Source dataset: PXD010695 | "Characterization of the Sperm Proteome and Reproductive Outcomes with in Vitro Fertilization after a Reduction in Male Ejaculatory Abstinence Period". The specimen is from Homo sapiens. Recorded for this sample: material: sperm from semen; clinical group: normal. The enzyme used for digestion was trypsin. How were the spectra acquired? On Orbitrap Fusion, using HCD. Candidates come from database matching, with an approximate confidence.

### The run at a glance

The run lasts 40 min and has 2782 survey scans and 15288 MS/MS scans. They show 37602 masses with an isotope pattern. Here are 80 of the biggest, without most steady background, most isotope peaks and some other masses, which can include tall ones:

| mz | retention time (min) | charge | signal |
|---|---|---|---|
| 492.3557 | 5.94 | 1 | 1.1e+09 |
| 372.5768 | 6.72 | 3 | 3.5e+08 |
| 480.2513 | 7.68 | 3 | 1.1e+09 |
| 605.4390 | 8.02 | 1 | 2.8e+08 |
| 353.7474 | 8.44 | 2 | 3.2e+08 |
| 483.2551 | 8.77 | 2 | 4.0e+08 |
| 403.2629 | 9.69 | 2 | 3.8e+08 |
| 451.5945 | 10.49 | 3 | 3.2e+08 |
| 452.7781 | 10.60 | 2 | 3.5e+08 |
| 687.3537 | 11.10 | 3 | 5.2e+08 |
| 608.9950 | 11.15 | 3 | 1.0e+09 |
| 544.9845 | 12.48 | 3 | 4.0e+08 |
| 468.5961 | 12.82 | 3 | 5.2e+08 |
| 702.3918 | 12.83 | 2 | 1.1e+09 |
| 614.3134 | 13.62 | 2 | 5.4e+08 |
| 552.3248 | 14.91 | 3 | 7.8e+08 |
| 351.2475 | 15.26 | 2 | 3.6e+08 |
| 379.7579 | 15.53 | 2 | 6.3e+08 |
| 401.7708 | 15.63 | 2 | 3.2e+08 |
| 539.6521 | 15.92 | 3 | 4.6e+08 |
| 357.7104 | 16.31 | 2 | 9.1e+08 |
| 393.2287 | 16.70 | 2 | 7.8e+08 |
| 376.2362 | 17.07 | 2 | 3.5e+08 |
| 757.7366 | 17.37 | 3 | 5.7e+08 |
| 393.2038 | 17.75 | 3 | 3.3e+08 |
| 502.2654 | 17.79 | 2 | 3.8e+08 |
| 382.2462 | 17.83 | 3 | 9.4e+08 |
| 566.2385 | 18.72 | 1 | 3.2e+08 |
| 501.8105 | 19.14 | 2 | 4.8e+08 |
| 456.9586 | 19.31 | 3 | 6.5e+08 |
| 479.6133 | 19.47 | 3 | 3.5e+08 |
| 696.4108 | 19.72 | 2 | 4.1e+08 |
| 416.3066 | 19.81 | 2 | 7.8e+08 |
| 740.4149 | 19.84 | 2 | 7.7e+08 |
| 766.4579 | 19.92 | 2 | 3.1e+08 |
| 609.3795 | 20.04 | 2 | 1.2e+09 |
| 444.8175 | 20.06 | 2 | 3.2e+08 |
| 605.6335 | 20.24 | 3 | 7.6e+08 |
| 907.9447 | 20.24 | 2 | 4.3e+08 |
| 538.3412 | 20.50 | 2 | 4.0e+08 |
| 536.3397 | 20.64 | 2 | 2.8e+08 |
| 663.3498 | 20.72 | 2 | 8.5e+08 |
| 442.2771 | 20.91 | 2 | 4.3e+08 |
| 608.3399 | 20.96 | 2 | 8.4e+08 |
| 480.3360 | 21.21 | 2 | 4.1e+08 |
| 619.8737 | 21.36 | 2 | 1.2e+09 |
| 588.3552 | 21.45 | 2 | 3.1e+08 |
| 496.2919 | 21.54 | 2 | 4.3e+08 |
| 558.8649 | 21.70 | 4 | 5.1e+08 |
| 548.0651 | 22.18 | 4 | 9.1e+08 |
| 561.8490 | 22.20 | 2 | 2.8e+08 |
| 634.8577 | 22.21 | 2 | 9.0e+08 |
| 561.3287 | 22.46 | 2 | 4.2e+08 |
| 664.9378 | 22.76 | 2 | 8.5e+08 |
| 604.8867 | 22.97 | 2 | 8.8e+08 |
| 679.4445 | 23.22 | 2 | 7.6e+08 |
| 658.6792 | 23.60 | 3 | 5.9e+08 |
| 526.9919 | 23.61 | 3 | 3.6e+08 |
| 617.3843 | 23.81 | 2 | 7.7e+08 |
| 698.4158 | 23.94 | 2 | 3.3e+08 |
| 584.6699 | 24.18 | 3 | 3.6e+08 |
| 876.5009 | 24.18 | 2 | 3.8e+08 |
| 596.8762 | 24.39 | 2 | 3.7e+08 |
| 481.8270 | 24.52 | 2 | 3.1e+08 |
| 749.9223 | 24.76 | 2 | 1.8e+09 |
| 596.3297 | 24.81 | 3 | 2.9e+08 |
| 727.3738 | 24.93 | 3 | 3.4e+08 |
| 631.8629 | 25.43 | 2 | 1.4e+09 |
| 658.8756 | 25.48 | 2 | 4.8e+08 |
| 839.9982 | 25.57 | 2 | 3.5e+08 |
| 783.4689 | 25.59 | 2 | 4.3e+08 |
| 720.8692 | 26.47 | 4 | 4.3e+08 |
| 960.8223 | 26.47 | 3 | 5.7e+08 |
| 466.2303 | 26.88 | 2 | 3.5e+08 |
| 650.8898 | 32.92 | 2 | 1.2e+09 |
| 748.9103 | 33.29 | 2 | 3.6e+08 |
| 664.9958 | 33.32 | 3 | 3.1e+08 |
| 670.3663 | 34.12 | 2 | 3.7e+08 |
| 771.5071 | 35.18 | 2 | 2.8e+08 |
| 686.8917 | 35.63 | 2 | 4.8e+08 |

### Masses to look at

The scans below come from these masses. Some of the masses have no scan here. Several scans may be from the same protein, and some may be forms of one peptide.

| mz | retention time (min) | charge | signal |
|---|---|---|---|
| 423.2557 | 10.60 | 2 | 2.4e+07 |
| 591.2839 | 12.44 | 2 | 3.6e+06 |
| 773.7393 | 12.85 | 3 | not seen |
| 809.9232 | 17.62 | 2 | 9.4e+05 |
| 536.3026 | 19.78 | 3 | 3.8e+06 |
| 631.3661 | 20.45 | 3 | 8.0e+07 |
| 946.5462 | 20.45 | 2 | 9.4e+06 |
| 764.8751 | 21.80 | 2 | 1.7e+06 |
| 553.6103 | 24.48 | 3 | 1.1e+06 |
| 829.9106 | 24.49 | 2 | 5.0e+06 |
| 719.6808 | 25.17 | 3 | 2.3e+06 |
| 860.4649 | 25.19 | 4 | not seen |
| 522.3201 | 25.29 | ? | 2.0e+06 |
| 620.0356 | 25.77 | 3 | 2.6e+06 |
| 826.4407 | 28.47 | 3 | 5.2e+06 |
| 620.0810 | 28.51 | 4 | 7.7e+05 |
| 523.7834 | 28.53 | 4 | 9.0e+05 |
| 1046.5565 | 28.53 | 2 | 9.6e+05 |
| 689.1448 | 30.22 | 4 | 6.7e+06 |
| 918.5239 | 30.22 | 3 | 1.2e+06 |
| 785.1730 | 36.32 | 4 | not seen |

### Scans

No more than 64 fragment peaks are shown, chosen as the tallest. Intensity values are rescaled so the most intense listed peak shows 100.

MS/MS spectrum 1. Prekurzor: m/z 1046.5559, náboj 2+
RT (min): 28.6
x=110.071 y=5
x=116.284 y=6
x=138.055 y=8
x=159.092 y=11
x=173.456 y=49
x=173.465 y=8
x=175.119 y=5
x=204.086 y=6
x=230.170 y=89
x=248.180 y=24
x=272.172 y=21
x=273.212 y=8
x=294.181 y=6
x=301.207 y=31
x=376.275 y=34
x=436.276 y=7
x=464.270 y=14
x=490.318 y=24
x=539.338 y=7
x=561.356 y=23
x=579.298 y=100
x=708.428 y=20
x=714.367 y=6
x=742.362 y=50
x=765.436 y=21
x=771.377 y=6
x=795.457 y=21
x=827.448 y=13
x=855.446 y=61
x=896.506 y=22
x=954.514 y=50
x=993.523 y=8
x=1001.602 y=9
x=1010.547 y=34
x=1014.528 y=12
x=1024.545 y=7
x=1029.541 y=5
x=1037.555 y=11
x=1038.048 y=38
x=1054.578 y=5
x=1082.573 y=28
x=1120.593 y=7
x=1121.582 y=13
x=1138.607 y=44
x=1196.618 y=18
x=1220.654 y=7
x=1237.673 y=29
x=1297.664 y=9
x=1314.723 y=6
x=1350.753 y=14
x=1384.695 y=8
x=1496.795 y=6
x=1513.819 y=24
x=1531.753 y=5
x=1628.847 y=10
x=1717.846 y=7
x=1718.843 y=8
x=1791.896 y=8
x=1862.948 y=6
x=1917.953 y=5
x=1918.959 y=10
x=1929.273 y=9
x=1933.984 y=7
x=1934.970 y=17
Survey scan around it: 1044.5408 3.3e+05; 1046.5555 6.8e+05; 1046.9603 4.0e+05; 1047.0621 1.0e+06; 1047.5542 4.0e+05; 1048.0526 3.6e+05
Explained peaks:
- b3, 579.298
- tag ion, 230.170
- b5, 855.446
- b4, 742.362
- b6, 954.514
- y8, 1138.607
- precursor-NH3^2+, 1038.048
- y1, 376.275
- y7, 1010.547
- b1, 301.207
- y9, 1237.673
- b7, 1082.573
- y11, 1513.819
- y2, 490.318
- y3, 561.356
- y6, 896.506
- y5, 795.457
- y4, 708.428
- b8, 1196.618
- y10, 1350.753
- b2, 464.270
- a5, 827.448
- y8-NH3, 1121.582
- precursor-H2O^2+, 1037.555
- y12, 1628.847
- b9, 1297.664
- a1, 273.212
- y7-NH3, 993.523
- y13, 1791.896
- b10, 1384.695
- y8-H2O, 1120.593
- a2, 436.276
- y9-NH3, 1220.654
- y11-NH3, 1496.795
- a4, 714.367
- a7, 1054.578
- b11, 1531.753
Sequence: (tmt)-AYDYLVQNTSFANK(tmt) - high, 99%

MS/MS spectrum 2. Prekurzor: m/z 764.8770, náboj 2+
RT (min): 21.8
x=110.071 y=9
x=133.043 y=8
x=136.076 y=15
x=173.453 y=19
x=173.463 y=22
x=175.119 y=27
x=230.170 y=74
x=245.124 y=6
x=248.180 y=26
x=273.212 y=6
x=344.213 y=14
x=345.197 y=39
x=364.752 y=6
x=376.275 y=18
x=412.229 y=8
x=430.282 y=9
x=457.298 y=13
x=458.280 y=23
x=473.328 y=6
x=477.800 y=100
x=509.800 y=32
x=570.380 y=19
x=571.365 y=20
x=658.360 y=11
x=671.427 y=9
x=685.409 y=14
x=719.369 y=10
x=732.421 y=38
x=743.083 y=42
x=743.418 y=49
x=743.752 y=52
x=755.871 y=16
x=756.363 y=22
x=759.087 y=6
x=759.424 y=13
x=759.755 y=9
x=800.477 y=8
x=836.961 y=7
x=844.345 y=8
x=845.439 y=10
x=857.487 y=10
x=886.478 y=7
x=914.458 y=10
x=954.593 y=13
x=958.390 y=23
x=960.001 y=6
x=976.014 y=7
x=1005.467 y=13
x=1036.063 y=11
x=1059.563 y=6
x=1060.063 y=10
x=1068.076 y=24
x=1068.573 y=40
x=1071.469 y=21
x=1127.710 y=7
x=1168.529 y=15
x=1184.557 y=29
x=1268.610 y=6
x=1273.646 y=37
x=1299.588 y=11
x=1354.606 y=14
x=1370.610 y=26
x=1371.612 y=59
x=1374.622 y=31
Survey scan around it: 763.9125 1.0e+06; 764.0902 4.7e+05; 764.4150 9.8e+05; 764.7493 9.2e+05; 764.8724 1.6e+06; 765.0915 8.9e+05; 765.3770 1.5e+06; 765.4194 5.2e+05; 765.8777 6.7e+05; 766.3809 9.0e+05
Explained peaks:
- tag ion, 230.170
- b1, 345.197
- y9, 1184.557
- y1, 175.119
- b2, 458.280
- y7, 958.390
- precursor-NH3^2+, 756.363
- y8, 1071.469
- b3, 571.365
- precursor-H2O^2+, 755.871
- b7, 1168.529
- immonium Y, 136.076
- b4, 685.409
- b6, 1005.467
- b5, 845.439
- a2, 430.282
- y6, 844.345
- immonium C(cam), 133.043
- y2-NH3, 245.124
Sequence: (tmt)-DLINC(cam)C(cam)YVSR - high, 99%

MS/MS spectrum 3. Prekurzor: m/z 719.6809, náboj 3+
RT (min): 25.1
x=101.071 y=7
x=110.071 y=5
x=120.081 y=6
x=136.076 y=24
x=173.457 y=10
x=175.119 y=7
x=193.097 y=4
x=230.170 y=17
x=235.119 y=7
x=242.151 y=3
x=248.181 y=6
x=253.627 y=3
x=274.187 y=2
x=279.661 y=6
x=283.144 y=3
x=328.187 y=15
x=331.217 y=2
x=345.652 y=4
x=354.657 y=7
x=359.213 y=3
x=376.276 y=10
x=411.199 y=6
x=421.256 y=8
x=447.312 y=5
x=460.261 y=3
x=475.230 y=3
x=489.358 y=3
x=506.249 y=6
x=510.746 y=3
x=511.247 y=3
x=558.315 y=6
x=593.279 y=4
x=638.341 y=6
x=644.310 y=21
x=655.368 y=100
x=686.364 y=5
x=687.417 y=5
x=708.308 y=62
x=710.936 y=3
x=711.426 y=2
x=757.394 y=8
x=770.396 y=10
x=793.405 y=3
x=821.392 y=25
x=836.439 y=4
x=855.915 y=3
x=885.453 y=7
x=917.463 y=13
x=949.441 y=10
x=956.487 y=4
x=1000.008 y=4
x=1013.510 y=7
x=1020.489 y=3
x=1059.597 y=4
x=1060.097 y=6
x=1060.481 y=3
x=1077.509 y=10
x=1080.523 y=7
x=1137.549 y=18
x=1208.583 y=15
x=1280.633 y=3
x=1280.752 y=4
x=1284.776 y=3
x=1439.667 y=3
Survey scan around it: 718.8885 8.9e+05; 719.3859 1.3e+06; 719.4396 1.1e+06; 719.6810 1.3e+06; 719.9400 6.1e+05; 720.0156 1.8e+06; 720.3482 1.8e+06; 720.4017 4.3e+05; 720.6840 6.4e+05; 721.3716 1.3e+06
Explained peaks:
- y5, 655.368
- b4, 708.308
- b5, 821.392
- immonium Y, 136.076
- b4-CH4SO, 644.310
- y9, 1137.549
- tag ion, 230.170
- y5^2+, 328.187
- y10, 1208.583
- y7, 917.463
- b8, 1077.509
- b6, 949.441
- y6, 770.396
- y3, 421.256
- b5-CH4SO, 757.394
- y1, 175.119
- b6-CH4SO, 885.453
- b8-CH4SO, 1013.510
- int PH, 235.119
- y8, 1080.523
- immonium Q, 101.071
- y4^2+, 279.661
- immonium F, 120.081
- b2, 506.249
- y4, 558.315
- y5-NH3, 638.341
- immonium H, 110.071
- b3, 593.279
- b7-CH4SO, 956.487
- b1, 359.213
- b7, 1020.489
- b8-NH3, 1060.481
- int LQ, 242.151
- a1, 331.217
- y2, 274.187
Sequence: (tmt)-EM(ox)SDLQAGYFDPHFVR - high, 99%

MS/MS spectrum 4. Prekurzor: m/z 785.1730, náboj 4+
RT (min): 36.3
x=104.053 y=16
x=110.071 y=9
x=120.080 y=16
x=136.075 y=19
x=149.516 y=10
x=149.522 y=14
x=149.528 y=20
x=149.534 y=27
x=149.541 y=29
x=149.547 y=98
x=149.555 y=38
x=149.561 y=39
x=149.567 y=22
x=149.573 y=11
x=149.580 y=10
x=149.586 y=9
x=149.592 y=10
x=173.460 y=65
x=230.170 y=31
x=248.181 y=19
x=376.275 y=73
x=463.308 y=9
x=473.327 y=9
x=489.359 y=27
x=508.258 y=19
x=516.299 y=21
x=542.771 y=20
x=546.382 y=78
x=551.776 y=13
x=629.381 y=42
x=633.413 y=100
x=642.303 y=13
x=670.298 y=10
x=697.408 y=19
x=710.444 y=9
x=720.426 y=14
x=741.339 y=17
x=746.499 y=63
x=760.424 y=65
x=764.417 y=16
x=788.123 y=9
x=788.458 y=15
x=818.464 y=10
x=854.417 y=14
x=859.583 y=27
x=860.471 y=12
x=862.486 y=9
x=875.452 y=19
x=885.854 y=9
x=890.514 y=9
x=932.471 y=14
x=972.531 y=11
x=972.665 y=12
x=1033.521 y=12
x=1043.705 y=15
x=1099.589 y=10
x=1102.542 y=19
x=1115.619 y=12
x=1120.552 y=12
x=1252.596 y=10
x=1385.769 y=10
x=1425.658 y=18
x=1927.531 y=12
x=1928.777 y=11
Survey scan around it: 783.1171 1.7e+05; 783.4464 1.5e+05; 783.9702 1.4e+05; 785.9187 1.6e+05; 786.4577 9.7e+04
Explained peaks:
- y4, 633.413
- y3, 546.382
- y1, 376.275
- b5, 760.424
- y5, 746.499
- b4, 629.381
- tag ion, 230.170
- y2, 489.359
- y6, 859.583
- b3, 516.299
- b9-H2O, 1102.542
- b6, 875.452
- b12, 1425.658
- immonium M, 104.053
- y8, 1043.705
- b7, 932.471
- b8, 1033.521
- b9, 1120.552
- y7, 972.665
Sequence: (tmt)-GTQLMN(deam)GTSMSSPNAC(cam)GGIALILSGLK(tmt) - fairly high, 90%

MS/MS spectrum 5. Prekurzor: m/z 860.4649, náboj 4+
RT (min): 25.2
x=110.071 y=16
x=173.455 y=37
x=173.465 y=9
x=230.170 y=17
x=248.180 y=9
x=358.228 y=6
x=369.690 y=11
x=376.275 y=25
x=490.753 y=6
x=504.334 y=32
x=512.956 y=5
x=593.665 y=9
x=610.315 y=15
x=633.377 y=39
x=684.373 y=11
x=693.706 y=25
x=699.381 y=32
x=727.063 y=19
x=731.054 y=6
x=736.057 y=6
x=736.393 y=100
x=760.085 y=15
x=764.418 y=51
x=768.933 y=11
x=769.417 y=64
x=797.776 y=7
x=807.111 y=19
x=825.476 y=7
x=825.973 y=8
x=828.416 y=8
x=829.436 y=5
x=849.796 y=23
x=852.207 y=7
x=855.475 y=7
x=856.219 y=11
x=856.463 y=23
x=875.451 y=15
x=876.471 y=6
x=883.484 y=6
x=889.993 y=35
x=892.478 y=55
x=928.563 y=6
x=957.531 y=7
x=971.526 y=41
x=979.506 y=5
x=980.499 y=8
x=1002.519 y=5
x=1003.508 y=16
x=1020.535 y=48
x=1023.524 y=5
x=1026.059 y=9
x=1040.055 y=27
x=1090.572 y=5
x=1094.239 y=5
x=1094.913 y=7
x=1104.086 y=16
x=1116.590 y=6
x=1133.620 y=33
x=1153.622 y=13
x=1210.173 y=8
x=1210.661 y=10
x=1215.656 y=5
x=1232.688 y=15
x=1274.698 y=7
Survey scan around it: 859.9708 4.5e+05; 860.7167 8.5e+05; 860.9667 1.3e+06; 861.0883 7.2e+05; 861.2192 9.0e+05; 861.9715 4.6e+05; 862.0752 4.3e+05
Explained peaks:
- b14^3+, 736.393
- b15^3+, 769.417
- y5, 892.478
- y4, 764.418
- y6, 1020.535
- b12^2+, 971.526
- y3, 633.377
- b11^2+, 889.993
- y7, 1133.620
- y2, 504.334
- b13^2+, 1040.055
- y1, 376.275
- b13^3+, 693.706
- b17^3+, 849.796
- b16^3+, 807.111
- tag ion, 230.170
- b14^2+, 1104.086
- y6-NH3, 1003.508
- immonium H, 110.071
- y8, 1232.688
- b3, 610.315
- y5-NH3, 875.451
- b15^2+, 1153.622
- b9^2+, 768.933
- b4^2+, 369.690
- b11^3+, 593.665
- b6, 980.499
- b10^2+ M+1, 825.973
- b10^2+, 825.476
- y7-NH3, 1116.590
- b6^2+, 490.753
- b1, 358.228
- y6-H2O, 1002.519
- b9^3+, 512.956
- y8-NH3, 1215.656
Sequence: (tmt)-QHDQLEAQK(tmt)LEYHQVIQQMEQK(tmt) - high, 99%

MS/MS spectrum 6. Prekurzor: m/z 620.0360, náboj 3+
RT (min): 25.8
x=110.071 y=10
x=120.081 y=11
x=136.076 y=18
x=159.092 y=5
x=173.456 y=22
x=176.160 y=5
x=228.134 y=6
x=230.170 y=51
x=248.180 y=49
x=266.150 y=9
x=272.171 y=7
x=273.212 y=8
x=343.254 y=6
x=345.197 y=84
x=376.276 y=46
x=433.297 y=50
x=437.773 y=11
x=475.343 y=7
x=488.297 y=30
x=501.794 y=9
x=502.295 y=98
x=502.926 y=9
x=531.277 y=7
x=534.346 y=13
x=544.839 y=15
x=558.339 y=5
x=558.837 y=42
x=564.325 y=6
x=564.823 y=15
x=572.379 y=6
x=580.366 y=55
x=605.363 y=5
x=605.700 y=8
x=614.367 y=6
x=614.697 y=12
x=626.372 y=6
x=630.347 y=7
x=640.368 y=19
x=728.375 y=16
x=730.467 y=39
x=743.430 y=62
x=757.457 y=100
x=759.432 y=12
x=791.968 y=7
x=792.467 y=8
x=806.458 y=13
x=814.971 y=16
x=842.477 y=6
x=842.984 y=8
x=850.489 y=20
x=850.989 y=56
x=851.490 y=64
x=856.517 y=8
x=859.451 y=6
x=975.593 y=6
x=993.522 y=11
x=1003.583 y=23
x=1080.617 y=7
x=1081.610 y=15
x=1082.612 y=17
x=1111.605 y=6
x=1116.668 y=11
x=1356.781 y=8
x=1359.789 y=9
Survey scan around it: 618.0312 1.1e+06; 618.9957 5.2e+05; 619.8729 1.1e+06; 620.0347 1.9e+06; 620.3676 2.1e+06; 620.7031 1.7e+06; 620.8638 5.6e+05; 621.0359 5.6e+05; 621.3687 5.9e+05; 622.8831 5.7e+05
Explained peaks:
- y11^2+, 757.457
- b1, 345.197
- tag ion, 230.170
- y1, 376.276
- y5, 730.467
- b7^2+, 564.823
- y3, 534.346
- precursor-NH3^3+ M+1, 614.697
- b2, 531.277
- b3, 630.347
- precursor-NH3^3+, 614.367
- b7-NH3, 1111.605
- b5, 859.451
- immonium W, 159.092
Sequence: (tmt)-N(deam)WVQTLRPVSAK(tmt) - high, 99%

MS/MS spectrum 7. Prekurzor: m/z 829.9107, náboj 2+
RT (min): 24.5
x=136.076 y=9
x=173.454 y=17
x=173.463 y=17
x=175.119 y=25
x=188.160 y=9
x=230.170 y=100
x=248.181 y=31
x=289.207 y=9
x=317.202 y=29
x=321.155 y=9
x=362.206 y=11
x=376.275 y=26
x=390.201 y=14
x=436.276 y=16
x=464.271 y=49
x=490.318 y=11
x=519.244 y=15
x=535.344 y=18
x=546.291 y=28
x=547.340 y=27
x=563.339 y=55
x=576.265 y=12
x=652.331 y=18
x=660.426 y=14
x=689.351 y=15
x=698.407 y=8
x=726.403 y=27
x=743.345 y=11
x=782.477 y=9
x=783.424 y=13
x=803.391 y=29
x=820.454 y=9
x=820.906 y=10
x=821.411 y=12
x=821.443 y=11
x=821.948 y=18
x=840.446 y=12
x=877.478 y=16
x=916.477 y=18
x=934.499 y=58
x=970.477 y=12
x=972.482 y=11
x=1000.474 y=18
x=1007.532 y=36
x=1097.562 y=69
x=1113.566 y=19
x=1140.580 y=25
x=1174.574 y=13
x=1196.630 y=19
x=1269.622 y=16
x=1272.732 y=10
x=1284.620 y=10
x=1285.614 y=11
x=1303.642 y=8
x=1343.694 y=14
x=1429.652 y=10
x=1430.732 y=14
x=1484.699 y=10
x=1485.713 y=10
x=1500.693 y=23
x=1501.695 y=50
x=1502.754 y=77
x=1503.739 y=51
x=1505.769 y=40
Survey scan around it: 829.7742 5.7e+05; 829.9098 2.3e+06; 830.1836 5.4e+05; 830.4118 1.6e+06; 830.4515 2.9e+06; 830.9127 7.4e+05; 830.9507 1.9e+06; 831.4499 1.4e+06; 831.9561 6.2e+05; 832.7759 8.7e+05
Explained peaks:
- tag ion, 230.170
- b5, 803.391
- y1, 175.119
- y10, 1140.580
- b6, 916.477
- y11, 1269.622
- b4, 689.351
- b2, 519.244
- b1, 390.201
- b9, 1174.574
- y8, 970.477
- precursor-H2O^2+ M+1, 821.411
- b3, 576.265
- y6, 743.345
- a1, 362.206
- b11 M+1, 1485.713
- b11, 1484.699
- precursor-H2O^2+, 820.906
- y2-NH3, 321.155
- immonium Y, 136.076
- b10-H2O, 1303.642
Sequence: (tmt)-C(cam)EGINISGNFYR - high, 99%

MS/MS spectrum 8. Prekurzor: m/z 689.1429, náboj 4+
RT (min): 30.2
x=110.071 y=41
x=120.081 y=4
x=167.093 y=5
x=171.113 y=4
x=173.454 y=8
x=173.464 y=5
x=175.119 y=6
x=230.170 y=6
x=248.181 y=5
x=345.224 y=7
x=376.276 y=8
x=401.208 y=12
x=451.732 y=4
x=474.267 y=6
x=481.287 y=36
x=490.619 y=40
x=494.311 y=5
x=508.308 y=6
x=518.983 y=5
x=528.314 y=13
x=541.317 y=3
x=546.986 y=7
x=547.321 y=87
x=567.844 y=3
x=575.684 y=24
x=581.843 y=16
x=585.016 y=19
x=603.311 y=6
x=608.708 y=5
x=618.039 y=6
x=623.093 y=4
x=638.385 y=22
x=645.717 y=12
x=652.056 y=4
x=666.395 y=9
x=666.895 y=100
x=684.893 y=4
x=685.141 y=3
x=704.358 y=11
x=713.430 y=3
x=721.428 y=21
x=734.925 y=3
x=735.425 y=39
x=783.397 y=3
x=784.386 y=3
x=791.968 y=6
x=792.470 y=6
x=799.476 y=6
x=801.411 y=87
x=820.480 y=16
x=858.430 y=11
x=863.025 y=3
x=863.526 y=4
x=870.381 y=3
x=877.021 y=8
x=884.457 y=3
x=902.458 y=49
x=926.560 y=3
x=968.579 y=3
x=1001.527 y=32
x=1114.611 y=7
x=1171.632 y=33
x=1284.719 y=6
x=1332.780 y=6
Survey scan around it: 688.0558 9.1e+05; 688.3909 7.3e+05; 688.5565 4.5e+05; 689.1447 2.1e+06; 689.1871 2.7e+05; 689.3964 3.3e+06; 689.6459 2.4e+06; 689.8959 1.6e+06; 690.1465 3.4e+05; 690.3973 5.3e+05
Explained peaks:
- b7^2+, 666.895
- y7, 801.411
- b10^3+, 547.321
- y8, 902.458
- immonium H, 110.071
- b8^3+, 490.619
- b8^2+, 735.425
- y11, 1171.632
- y9, 1001.527
- b6^2+, 638.385
- b11^3+, 585.016
- b10^2+, 820.480
- b5^2+, 581.843
- b9^3+, 528.314
- y7^2+, 401.208
- y6, 704.358
- b11^2+, 877.021
- y10, 1114.611
- y3, 345.224
- b4^2+, 508.308
- y5, 603.311
- y4, 474.267
- b9^2+ M+1, 792.470
- y12, 1284.719
- b12^3+, 618.039
- y1, 175.119
- b7, 1332.780
- b9^2+, 791.968
- tag ion, 230.170
- y8^2+, 451.732
- int LG, 171.113
- precursor-NH3^4+, 684.893
- immonium F, 120.081
- y7-NH3, 784.386
- y7-H2O, 783.397
- precursor-NH3^4+ M+1, 685.141
- b12^2+, 926.560
Sequence: (tmt)-K(tmt)QNWFLGHLGLVTPTEEGLR - high, 99%

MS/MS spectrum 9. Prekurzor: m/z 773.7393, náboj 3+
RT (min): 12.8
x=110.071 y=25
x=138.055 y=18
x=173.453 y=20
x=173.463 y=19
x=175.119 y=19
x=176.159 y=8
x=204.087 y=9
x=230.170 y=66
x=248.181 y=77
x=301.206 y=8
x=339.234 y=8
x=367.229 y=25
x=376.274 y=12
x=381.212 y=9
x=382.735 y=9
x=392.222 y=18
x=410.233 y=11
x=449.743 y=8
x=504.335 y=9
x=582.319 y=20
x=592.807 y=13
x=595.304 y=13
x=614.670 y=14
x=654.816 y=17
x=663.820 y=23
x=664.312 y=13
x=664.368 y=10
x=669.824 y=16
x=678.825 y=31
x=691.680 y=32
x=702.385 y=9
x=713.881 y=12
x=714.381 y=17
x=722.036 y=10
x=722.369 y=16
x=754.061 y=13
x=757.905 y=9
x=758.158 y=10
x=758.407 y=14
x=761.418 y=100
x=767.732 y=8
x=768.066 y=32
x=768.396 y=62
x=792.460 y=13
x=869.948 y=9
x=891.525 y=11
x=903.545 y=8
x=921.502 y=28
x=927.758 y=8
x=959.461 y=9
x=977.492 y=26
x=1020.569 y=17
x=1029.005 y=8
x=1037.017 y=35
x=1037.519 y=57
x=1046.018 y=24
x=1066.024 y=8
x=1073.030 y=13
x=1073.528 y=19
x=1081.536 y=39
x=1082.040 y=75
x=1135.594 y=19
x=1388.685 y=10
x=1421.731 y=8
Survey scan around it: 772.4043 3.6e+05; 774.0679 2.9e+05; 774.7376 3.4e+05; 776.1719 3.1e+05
Explained peaks:
- y4, 761.418
- tag ion, 230.170
- precursor-NH3^3+ M+1, 768.396
- precursor-NH3^3+, 768.066
- immonium H, 110.071
- b1, 367.229
- b3, 582.319
- b8, 1135.594
- b7, 1020.569
- y8^2+, 592.807
- b5, 792.460
- y1, 376.274
- b6, 891.525
- y3, 664.368
- y2, 504.335
- y4^2+, 381.212
- y5^2+, 449.743
- a1, 339.234
- b11, 1421.731
- precursor-H2O^3+, 767.732
Sequence: (tmt)-HTNPIVEN(deam)GQTHPC(cam)QK(tmt) - high, 98%

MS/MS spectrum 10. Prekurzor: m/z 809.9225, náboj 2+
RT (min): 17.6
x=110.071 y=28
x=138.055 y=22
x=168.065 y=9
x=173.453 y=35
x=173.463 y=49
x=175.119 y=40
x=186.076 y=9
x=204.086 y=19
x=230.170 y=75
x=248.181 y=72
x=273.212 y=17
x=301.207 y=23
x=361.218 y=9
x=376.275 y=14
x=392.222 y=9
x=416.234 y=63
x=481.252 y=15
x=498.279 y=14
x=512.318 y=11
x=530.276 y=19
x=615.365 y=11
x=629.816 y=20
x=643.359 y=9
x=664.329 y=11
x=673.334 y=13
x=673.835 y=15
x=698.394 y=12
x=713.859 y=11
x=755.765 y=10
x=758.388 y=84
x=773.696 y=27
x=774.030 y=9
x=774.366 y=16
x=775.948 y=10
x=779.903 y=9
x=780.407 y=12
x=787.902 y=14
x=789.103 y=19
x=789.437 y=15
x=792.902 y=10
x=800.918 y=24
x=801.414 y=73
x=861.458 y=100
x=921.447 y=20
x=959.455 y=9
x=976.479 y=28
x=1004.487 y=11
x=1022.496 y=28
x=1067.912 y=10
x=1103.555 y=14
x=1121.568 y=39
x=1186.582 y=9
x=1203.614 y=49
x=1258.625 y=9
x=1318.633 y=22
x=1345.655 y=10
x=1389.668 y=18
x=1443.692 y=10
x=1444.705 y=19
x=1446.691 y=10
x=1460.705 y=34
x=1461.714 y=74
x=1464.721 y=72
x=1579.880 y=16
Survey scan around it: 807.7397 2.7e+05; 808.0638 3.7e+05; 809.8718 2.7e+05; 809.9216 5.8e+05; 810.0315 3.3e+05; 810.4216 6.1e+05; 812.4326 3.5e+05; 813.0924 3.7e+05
Explained peaks:
- y7, 861.458
- b5, 758.388
- tag ion, 230.170
- precursor-NH3^2+, 801.414
- b2, 416.234
- y10, 1203.614
- y1, 175.119
- b8, 1121.568
- b7, 1022.496
- immonium H, 110.071
- y8, 976.479
- precursor-H2O^2+, 800.918
- b1, 301.207
- y11, 1318.633
- b9^2+, 629.816
- b6, 921.447
- b3, 530.276
- a1, 273.212
- b10^2+ M+1, 673.835
- y4-NH3, 481.252
- y4, 498.279
- b8-H2O, 1103.555
- b10^2+, 673.334
- y6, 698.394
- b7-H2O, 1004.487
- b11-H2O^2+, 713.859
- a4, 615.365
- b10-H2O^2+, 664.329
- b10, 1345.655
- y3, 361.218
- y10-NH3, 1186.582
- b9, 1258.625
- y8-NH3, 959.455
- b4, 643.359
Sequence: (tmt)-AN(deam)NIDYTVHSVR - high, 99%

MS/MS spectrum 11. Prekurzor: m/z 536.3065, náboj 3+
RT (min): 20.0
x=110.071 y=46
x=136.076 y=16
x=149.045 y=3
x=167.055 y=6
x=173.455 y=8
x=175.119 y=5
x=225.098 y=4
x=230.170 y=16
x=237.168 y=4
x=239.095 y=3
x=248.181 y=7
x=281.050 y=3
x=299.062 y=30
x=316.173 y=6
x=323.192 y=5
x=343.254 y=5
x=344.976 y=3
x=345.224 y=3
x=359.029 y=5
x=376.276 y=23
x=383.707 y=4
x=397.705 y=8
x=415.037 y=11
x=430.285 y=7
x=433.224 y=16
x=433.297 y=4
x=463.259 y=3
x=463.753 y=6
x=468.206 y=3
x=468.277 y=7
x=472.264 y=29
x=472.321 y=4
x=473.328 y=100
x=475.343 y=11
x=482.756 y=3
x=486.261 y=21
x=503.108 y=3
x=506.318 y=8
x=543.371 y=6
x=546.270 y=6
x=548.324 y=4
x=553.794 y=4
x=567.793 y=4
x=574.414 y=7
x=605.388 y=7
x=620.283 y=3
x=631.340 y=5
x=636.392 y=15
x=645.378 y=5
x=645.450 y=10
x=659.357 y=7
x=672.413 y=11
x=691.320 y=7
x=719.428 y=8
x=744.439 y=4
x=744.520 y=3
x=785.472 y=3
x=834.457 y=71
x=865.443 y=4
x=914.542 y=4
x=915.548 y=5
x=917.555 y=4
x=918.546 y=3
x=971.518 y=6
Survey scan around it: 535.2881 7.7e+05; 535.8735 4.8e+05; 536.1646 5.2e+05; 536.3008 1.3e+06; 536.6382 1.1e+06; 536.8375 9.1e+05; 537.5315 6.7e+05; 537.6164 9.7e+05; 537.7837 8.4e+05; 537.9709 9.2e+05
Explained peaks:
- y2, 473.328
- b5, 834.457
- immonium H, 110.071
- y1, 376.276
- b6^2+, 486.261
- tag ion, 230.170
- immonium Y, 136.076
- y3, 636.392
- b2, 506.318
- b4, 719.428
- b3, 605.388
- b6, 971.518
- b1, 343.254
- b7^2+, 567.793
- y2^2+, 237.168
Sequence: (tmt)-LYVNDHYPK(tmt) - high, 99%

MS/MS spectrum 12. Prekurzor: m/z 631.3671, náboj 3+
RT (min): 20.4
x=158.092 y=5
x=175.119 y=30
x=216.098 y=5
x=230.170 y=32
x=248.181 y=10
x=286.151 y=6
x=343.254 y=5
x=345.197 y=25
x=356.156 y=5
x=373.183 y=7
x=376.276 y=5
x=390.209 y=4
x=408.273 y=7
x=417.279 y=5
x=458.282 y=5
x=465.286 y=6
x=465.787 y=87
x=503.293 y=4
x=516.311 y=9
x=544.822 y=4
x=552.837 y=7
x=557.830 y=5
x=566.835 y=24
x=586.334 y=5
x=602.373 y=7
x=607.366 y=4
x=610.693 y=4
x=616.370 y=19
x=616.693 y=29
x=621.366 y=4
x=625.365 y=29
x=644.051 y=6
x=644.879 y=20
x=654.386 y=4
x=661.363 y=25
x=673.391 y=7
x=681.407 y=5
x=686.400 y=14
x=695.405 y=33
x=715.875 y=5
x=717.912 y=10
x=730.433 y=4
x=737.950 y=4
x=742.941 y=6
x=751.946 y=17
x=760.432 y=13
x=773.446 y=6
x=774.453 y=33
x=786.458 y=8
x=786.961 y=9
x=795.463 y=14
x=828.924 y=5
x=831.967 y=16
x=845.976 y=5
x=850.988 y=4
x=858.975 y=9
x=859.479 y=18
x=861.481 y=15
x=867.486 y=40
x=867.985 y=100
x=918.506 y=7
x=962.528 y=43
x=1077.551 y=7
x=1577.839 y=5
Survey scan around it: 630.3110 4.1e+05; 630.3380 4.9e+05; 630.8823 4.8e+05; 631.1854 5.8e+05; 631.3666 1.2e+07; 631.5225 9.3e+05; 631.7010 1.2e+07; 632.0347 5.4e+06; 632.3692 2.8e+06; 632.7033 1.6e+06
Explained peaks:
- b4^2+, 465.787
- y9, 962.528
- y12^2+, 774.453
- b9^2+, 695.405
- tag ion, 230.170
- y1, 175.119
- precursor-H2O^3+, 625.365
- b1, 345.197
- y6, 661.363
- b6^2+, 566.835
- b8^2+, 644.879
- b7^2+, 616.370
- b10^2+, 751.946
- y8, 861.481
- b9-H2O^2+, 686.400
- b11^2+, 795.463
- y7, 760.432
- y11^2+, 717.912
- b5^2+, 516.311
- b11-H2O^2+ M+1, 786.961
- b11-H2O^2+, 786.458
- b3^2+, 408.273
- y10, 1077.551
- y3-NH3, 373.183
- b10-H2O^2+, 742.941
- y2-NH3, 286.151
- b6-H2O^2+, 557.830
- y1-NH3, 158.092
- b2, 458.282
- int SQ, 216.098
- y5-H2O, 586.334
- y3, 390.209
- b7-H2O^2+, 607.366
- y4, 503.293
Sequence: (tmt)-DIK(tmt)DTTVGTLSQR - high, 99%

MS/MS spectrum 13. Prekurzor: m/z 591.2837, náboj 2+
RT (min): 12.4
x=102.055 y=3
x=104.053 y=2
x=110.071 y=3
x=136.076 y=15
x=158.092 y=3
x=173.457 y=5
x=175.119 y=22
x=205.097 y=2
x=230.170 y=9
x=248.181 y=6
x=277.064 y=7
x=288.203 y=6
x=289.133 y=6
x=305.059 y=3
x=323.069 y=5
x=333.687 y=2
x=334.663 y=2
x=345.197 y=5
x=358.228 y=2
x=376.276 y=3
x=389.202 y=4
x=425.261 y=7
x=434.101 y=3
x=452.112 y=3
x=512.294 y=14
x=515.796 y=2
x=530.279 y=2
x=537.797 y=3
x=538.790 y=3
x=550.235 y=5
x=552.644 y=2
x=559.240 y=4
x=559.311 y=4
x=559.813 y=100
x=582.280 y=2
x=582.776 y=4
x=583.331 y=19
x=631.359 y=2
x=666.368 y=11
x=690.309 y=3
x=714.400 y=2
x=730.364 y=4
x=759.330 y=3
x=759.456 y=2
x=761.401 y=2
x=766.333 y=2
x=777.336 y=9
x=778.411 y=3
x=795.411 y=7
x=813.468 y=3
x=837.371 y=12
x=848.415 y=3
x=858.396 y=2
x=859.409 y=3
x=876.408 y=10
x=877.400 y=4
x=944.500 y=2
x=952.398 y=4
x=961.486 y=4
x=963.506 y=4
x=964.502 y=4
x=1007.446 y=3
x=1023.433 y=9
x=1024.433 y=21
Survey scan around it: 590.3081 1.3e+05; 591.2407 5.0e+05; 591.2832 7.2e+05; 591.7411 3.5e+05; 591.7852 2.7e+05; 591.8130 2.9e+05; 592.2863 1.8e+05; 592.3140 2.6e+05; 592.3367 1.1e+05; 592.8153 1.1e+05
Explained peaks:
- y1, 175.119
- y7, 837.371
- b6, 876.408
- b5, 777.336
- tag ion, 230.170
- y2-NH3, 289.133
- b1, 345.197
- precursor-NH3^2+, 582.776
- b5-H2O, 759.330
- b7, 1007.446
- a6, 848.415
- b4, 690.309
- y1-NH3, 158.092
- b3, 530.279
- b6-H2O, 858.396
- y6, 766.333
- precursor-H2O^2+, 582.280
- immonium M, 104.053
Sequence: (tmt)-DANC(cam)SVMR - high, 99%

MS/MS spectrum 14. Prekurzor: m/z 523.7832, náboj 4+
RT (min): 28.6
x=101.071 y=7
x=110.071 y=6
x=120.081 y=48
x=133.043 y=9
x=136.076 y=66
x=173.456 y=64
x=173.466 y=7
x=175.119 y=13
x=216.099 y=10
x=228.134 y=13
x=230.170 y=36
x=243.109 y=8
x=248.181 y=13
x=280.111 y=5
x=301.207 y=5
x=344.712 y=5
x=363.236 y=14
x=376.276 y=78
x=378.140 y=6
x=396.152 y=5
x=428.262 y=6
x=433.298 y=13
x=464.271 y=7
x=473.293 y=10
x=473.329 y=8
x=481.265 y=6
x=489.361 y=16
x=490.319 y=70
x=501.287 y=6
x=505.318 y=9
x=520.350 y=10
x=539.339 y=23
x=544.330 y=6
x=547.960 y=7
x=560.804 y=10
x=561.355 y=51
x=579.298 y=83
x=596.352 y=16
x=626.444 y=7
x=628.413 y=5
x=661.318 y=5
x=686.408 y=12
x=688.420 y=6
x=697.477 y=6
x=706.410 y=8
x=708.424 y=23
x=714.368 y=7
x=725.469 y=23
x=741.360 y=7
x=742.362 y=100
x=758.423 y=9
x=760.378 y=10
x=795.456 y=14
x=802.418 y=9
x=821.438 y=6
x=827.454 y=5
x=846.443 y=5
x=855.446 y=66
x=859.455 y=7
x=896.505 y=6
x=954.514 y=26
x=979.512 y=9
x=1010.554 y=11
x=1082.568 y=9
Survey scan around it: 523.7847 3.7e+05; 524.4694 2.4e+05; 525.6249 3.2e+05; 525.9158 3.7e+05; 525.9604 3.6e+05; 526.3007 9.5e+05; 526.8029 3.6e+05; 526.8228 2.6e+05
Same neutral mass as scan 1, at another charge and at about the same time. The peaks in common include that scan's b7, y1, y2, y3, y4, y5, y6 and y7.
Explained peaks:
- b4, 742.362
- b3, 579.298
- y1, 376.276
- y2, 490.319
- immonium Y, 136.076
- b5, 855.446
- y3, 561.355
- immonium F, 120.081
- tag ion, 230.170
- b6, 954.514
- y4, 708.424
- y5, 795.456
- int VQ, 228.134
- y7, 1010.554
- y2-NH3, 473.293
- int NT, 216.099
- y8-H2O^2+, 560.804
- b7, 1082.568
- int QN, 243.109
- b2, 464.271
- a4, 714.368
- immonium Q, 101.071
- y6, 896.505
- y3-NH3, 544.330
- b1, 301.207
- a5, 827.454
Sequence: (tmt)-AYDYLVQNTSFANK(tmt) - high, 99%

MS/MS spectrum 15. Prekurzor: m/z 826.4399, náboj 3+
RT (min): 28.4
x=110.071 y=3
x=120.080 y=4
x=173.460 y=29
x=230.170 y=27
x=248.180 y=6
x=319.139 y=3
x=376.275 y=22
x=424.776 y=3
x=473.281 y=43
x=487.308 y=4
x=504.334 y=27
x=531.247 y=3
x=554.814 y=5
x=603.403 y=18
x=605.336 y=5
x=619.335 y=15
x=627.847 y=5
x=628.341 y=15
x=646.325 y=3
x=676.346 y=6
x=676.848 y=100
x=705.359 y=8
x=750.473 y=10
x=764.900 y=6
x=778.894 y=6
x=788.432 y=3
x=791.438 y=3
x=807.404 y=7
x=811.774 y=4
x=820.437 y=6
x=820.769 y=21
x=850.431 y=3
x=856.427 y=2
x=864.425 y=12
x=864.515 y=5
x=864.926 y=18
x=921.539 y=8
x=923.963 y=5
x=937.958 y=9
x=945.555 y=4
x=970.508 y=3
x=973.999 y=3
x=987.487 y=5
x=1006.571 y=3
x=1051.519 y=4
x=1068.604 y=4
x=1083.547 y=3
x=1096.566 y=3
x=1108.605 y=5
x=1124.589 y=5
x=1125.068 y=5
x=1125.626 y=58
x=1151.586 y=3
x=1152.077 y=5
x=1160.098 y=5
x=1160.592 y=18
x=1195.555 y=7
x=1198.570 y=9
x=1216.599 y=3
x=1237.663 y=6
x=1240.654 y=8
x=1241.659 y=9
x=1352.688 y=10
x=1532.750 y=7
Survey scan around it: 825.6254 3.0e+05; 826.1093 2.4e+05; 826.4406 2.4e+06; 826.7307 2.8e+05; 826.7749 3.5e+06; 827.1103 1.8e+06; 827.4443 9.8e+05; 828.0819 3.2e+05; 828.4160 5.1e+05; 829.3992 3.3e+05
Explained peaks:
- b7^2+, 676.848
- y8, 1125.626
- b4^2+, 473.281
- y2, 504.334
- tag ion, 230.170
- y1, 376.275
- precursor-NH3^3+, 820.769
- b11^2+ M+1, 864.926
- y3, 603.403
- b6^2+, 619.335
- b11^2+, 864.425
- b7, 1352.688
- y4, 750.473
- y9 M+1, 1241.659
- b12^2+, 937.958
- y6, 921.539
- b8^2+, 705.359
- y9, 1240.654
- b10^2+, 807.404
- y11, 1532.750
- precursor-H2O^3+, 820.437
- y10-H2O^2+, 676.346
- b6, 1237.663
- b9^2+, 778.894
- y5, 864.515
- b5^2+, 554.814
- b13^2+, 987.487
- y7, 1068.604
- y2-NH3, 487.308
- b4, 945.555
- b14^2+, 1051.519
- immonium F, 120.080
- int FGN, 319.139
Sequence: (tmt)-GWK(tmt)DYEN(deam)GFGNFVQK(tmt) - high, 99%

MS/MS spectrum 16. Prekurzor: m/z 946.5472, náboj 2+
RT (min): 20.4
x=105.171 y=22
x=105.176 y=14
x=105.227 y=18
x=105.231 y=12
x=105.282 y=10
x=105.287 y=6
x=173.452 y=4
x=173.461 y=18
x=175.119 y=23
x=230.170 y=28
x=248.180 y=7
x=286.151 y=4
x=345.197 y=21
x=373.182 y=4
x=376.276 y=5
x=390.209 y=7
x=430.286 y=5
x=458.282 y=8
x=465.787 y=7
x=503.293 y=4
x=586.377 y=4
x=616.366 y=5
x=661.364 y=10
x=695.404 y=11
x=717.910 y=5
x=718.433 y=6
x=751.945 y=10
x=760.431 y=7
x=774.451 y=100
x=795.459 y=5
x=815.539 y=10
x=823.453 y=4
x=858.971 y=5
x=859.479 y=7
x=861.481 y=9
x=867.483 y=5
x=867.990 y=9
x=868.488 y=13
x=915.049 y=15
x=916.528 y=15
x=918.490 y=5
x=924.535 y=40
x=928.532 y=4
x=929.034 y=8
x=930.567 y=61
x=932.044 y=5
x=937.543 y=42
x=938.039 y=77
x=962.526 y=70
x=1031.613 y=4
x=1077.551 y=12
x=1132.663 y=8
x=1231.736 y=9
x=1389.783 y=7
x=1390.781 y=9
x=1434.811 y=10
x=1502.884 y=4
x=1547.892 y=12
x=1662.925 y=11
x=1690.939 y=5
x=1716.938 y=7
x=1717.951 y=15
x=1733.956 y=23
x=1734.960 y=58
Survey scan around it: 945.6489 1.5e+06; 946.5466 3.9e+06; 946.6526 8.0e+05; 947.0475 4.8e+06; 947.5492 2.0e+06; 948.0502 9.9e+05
The same neutral mass as scan 12, at another charge and at about the same time. The peaks in common include scan 12's y4, y6, y7, y8, y9, y10, y11^2+ and y12^2+.
Explained peaks:
- y12^2+, 774.451
- precursor-NH3^2+, 938.039
- y9, 962.526
- b4, 930.567
- precursor-H2O^2+, 937.543
- tag ion, 230.170
- y1, 175.119
- b1, 345.197
- y10, 1077.551
- y12, 1547.892
- b9^2+, 695.404
- y11, 1434.811
- y6, 661.364
- b3, 815.539
- b10^2+, 751.945
- b7, 1231.736
- y8, 861.481
- b6, 1132.663
- b2, 458.282
- y7, 760.431
- y3, 390.209
- y11^2+, 717.910
- a2, 430.286
- b7^2+, 616.366
- b11^2+, 795.459
- b10, 1502.884
- b5, 1031.613
- y3-NH3, 373.182
- int IK(tmt)D, 586.377
- y4, 503.293
- y2-NH3, 286.151
Sequence: (tmt)-DIK(tmt)DTTVGTLSQR - high, 99%

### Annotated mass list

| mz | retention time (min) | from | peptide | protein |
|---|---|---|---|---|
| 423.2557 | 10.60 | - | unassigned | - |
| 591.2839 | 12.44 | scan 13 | (tmt)-DANC(cam)SVMR | TNPO3 |
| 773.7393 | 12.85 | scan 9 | (tmt)-HTNPIVEN(deam)GQTHPC(cam)QK(tmt) | TNPO3 |
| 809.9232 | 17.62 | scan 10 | (tmt)-AN(deam)NIDYTVHSVR | TPP2 |
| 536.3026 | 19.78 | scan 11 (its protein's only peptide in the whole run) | (tmt)-LYVNDHYPK(tmt) | CAPZA3 (rests on one peptide) |
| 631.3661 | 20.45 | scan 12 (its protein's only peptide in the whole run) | (tmt)-DIK(tmt)DTTVGTLSQR | PSMD7 (rests on one peptide) |
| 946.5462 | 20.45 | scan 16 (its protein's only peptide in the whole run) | (tmt)-DIK(tmt)DTTVGTLSQR | PSMD7 (rests on one peptide) |
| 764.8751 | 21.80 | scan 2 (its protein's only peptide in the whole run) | (tmt)-DLINC(cam)C(cam)YVSR | FBXO3 (rests on one peptide) |
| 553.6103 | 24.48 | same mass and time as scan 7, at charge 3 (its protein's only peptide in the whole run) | (tmt)-C(cam)EGINISGNFYR | RPL13A (rests on one peptide) |
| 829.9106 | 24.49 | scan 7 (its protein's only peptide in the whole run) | (tmt)-C(cam)EGINISGNFYR | RPL13A (rests on one peptide) |
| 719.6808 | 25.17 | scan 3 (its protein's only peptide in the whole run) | (tmt)-EM(ox)SDLQAGYFDPHFVR | CFAP96 (rests on one peptide) |
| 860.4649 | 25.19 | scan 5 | (tmt)-QHDQLEAQK(tmt)LEYHQVIQQMEQK(tmt) | NUCB2 |
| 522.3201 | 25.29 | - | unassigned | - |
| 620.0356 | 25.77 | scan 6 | (tmt)-N(deam)WVQTLRPVSAK(tmt) | TPP2 |
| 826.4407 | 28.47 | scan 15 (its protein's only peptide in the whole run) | (tmt)-GWK(tmt)DYEN(deam)GFGNFVQK(tmt) | FGL1 (rests on one peptide) |
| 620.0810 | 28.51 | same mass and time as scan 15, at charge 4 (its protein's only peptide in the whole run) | (tmt)-GWK(tmt)DYEN(deam)GFGNFVQK(tmt) | FGL1 (rests on one peptide) |
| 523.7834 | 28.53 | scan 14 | (tmt)-AYDYLVQNTSFANK(tmt) | TPP2 |
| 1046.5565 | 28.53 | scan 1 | (tmt)-AYDYLVQNTSFANK(tmt) | TPP2 |
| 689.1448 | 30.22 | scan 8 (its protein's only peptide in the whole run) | (tmt)-K(tmt)QNWFLGHLGLVTPTEEGLR | CYP4F8 (rests on one peptide) |
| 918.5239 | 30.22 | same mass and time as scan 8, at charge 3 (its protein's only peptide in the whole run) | (tmt)-K(tmt)QNWFLGHLGLVTPTEEGLR | CYP4F8 (rests on one peptide) |
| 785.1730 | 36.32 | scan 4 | (tmt)-GTQLMN(deam)GTSMSSPNAC(cam)GGIALILSGLK(tmt) | TPP2 |

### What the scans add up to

- Scans 1, 4, 6, 10 and 14: 4 peptides of Tripeptidyl-peptidase 2 (TPP2, P29144). These scans cover residues 441-479, 507-520 and 792-803 of its 1249 residues.
- Scans 9 and 13: 2 peptides of Transportin-3 (TNPO3, Q9Y5L0). These scans cover residues 621-636 and 790-797 of its 923 residues.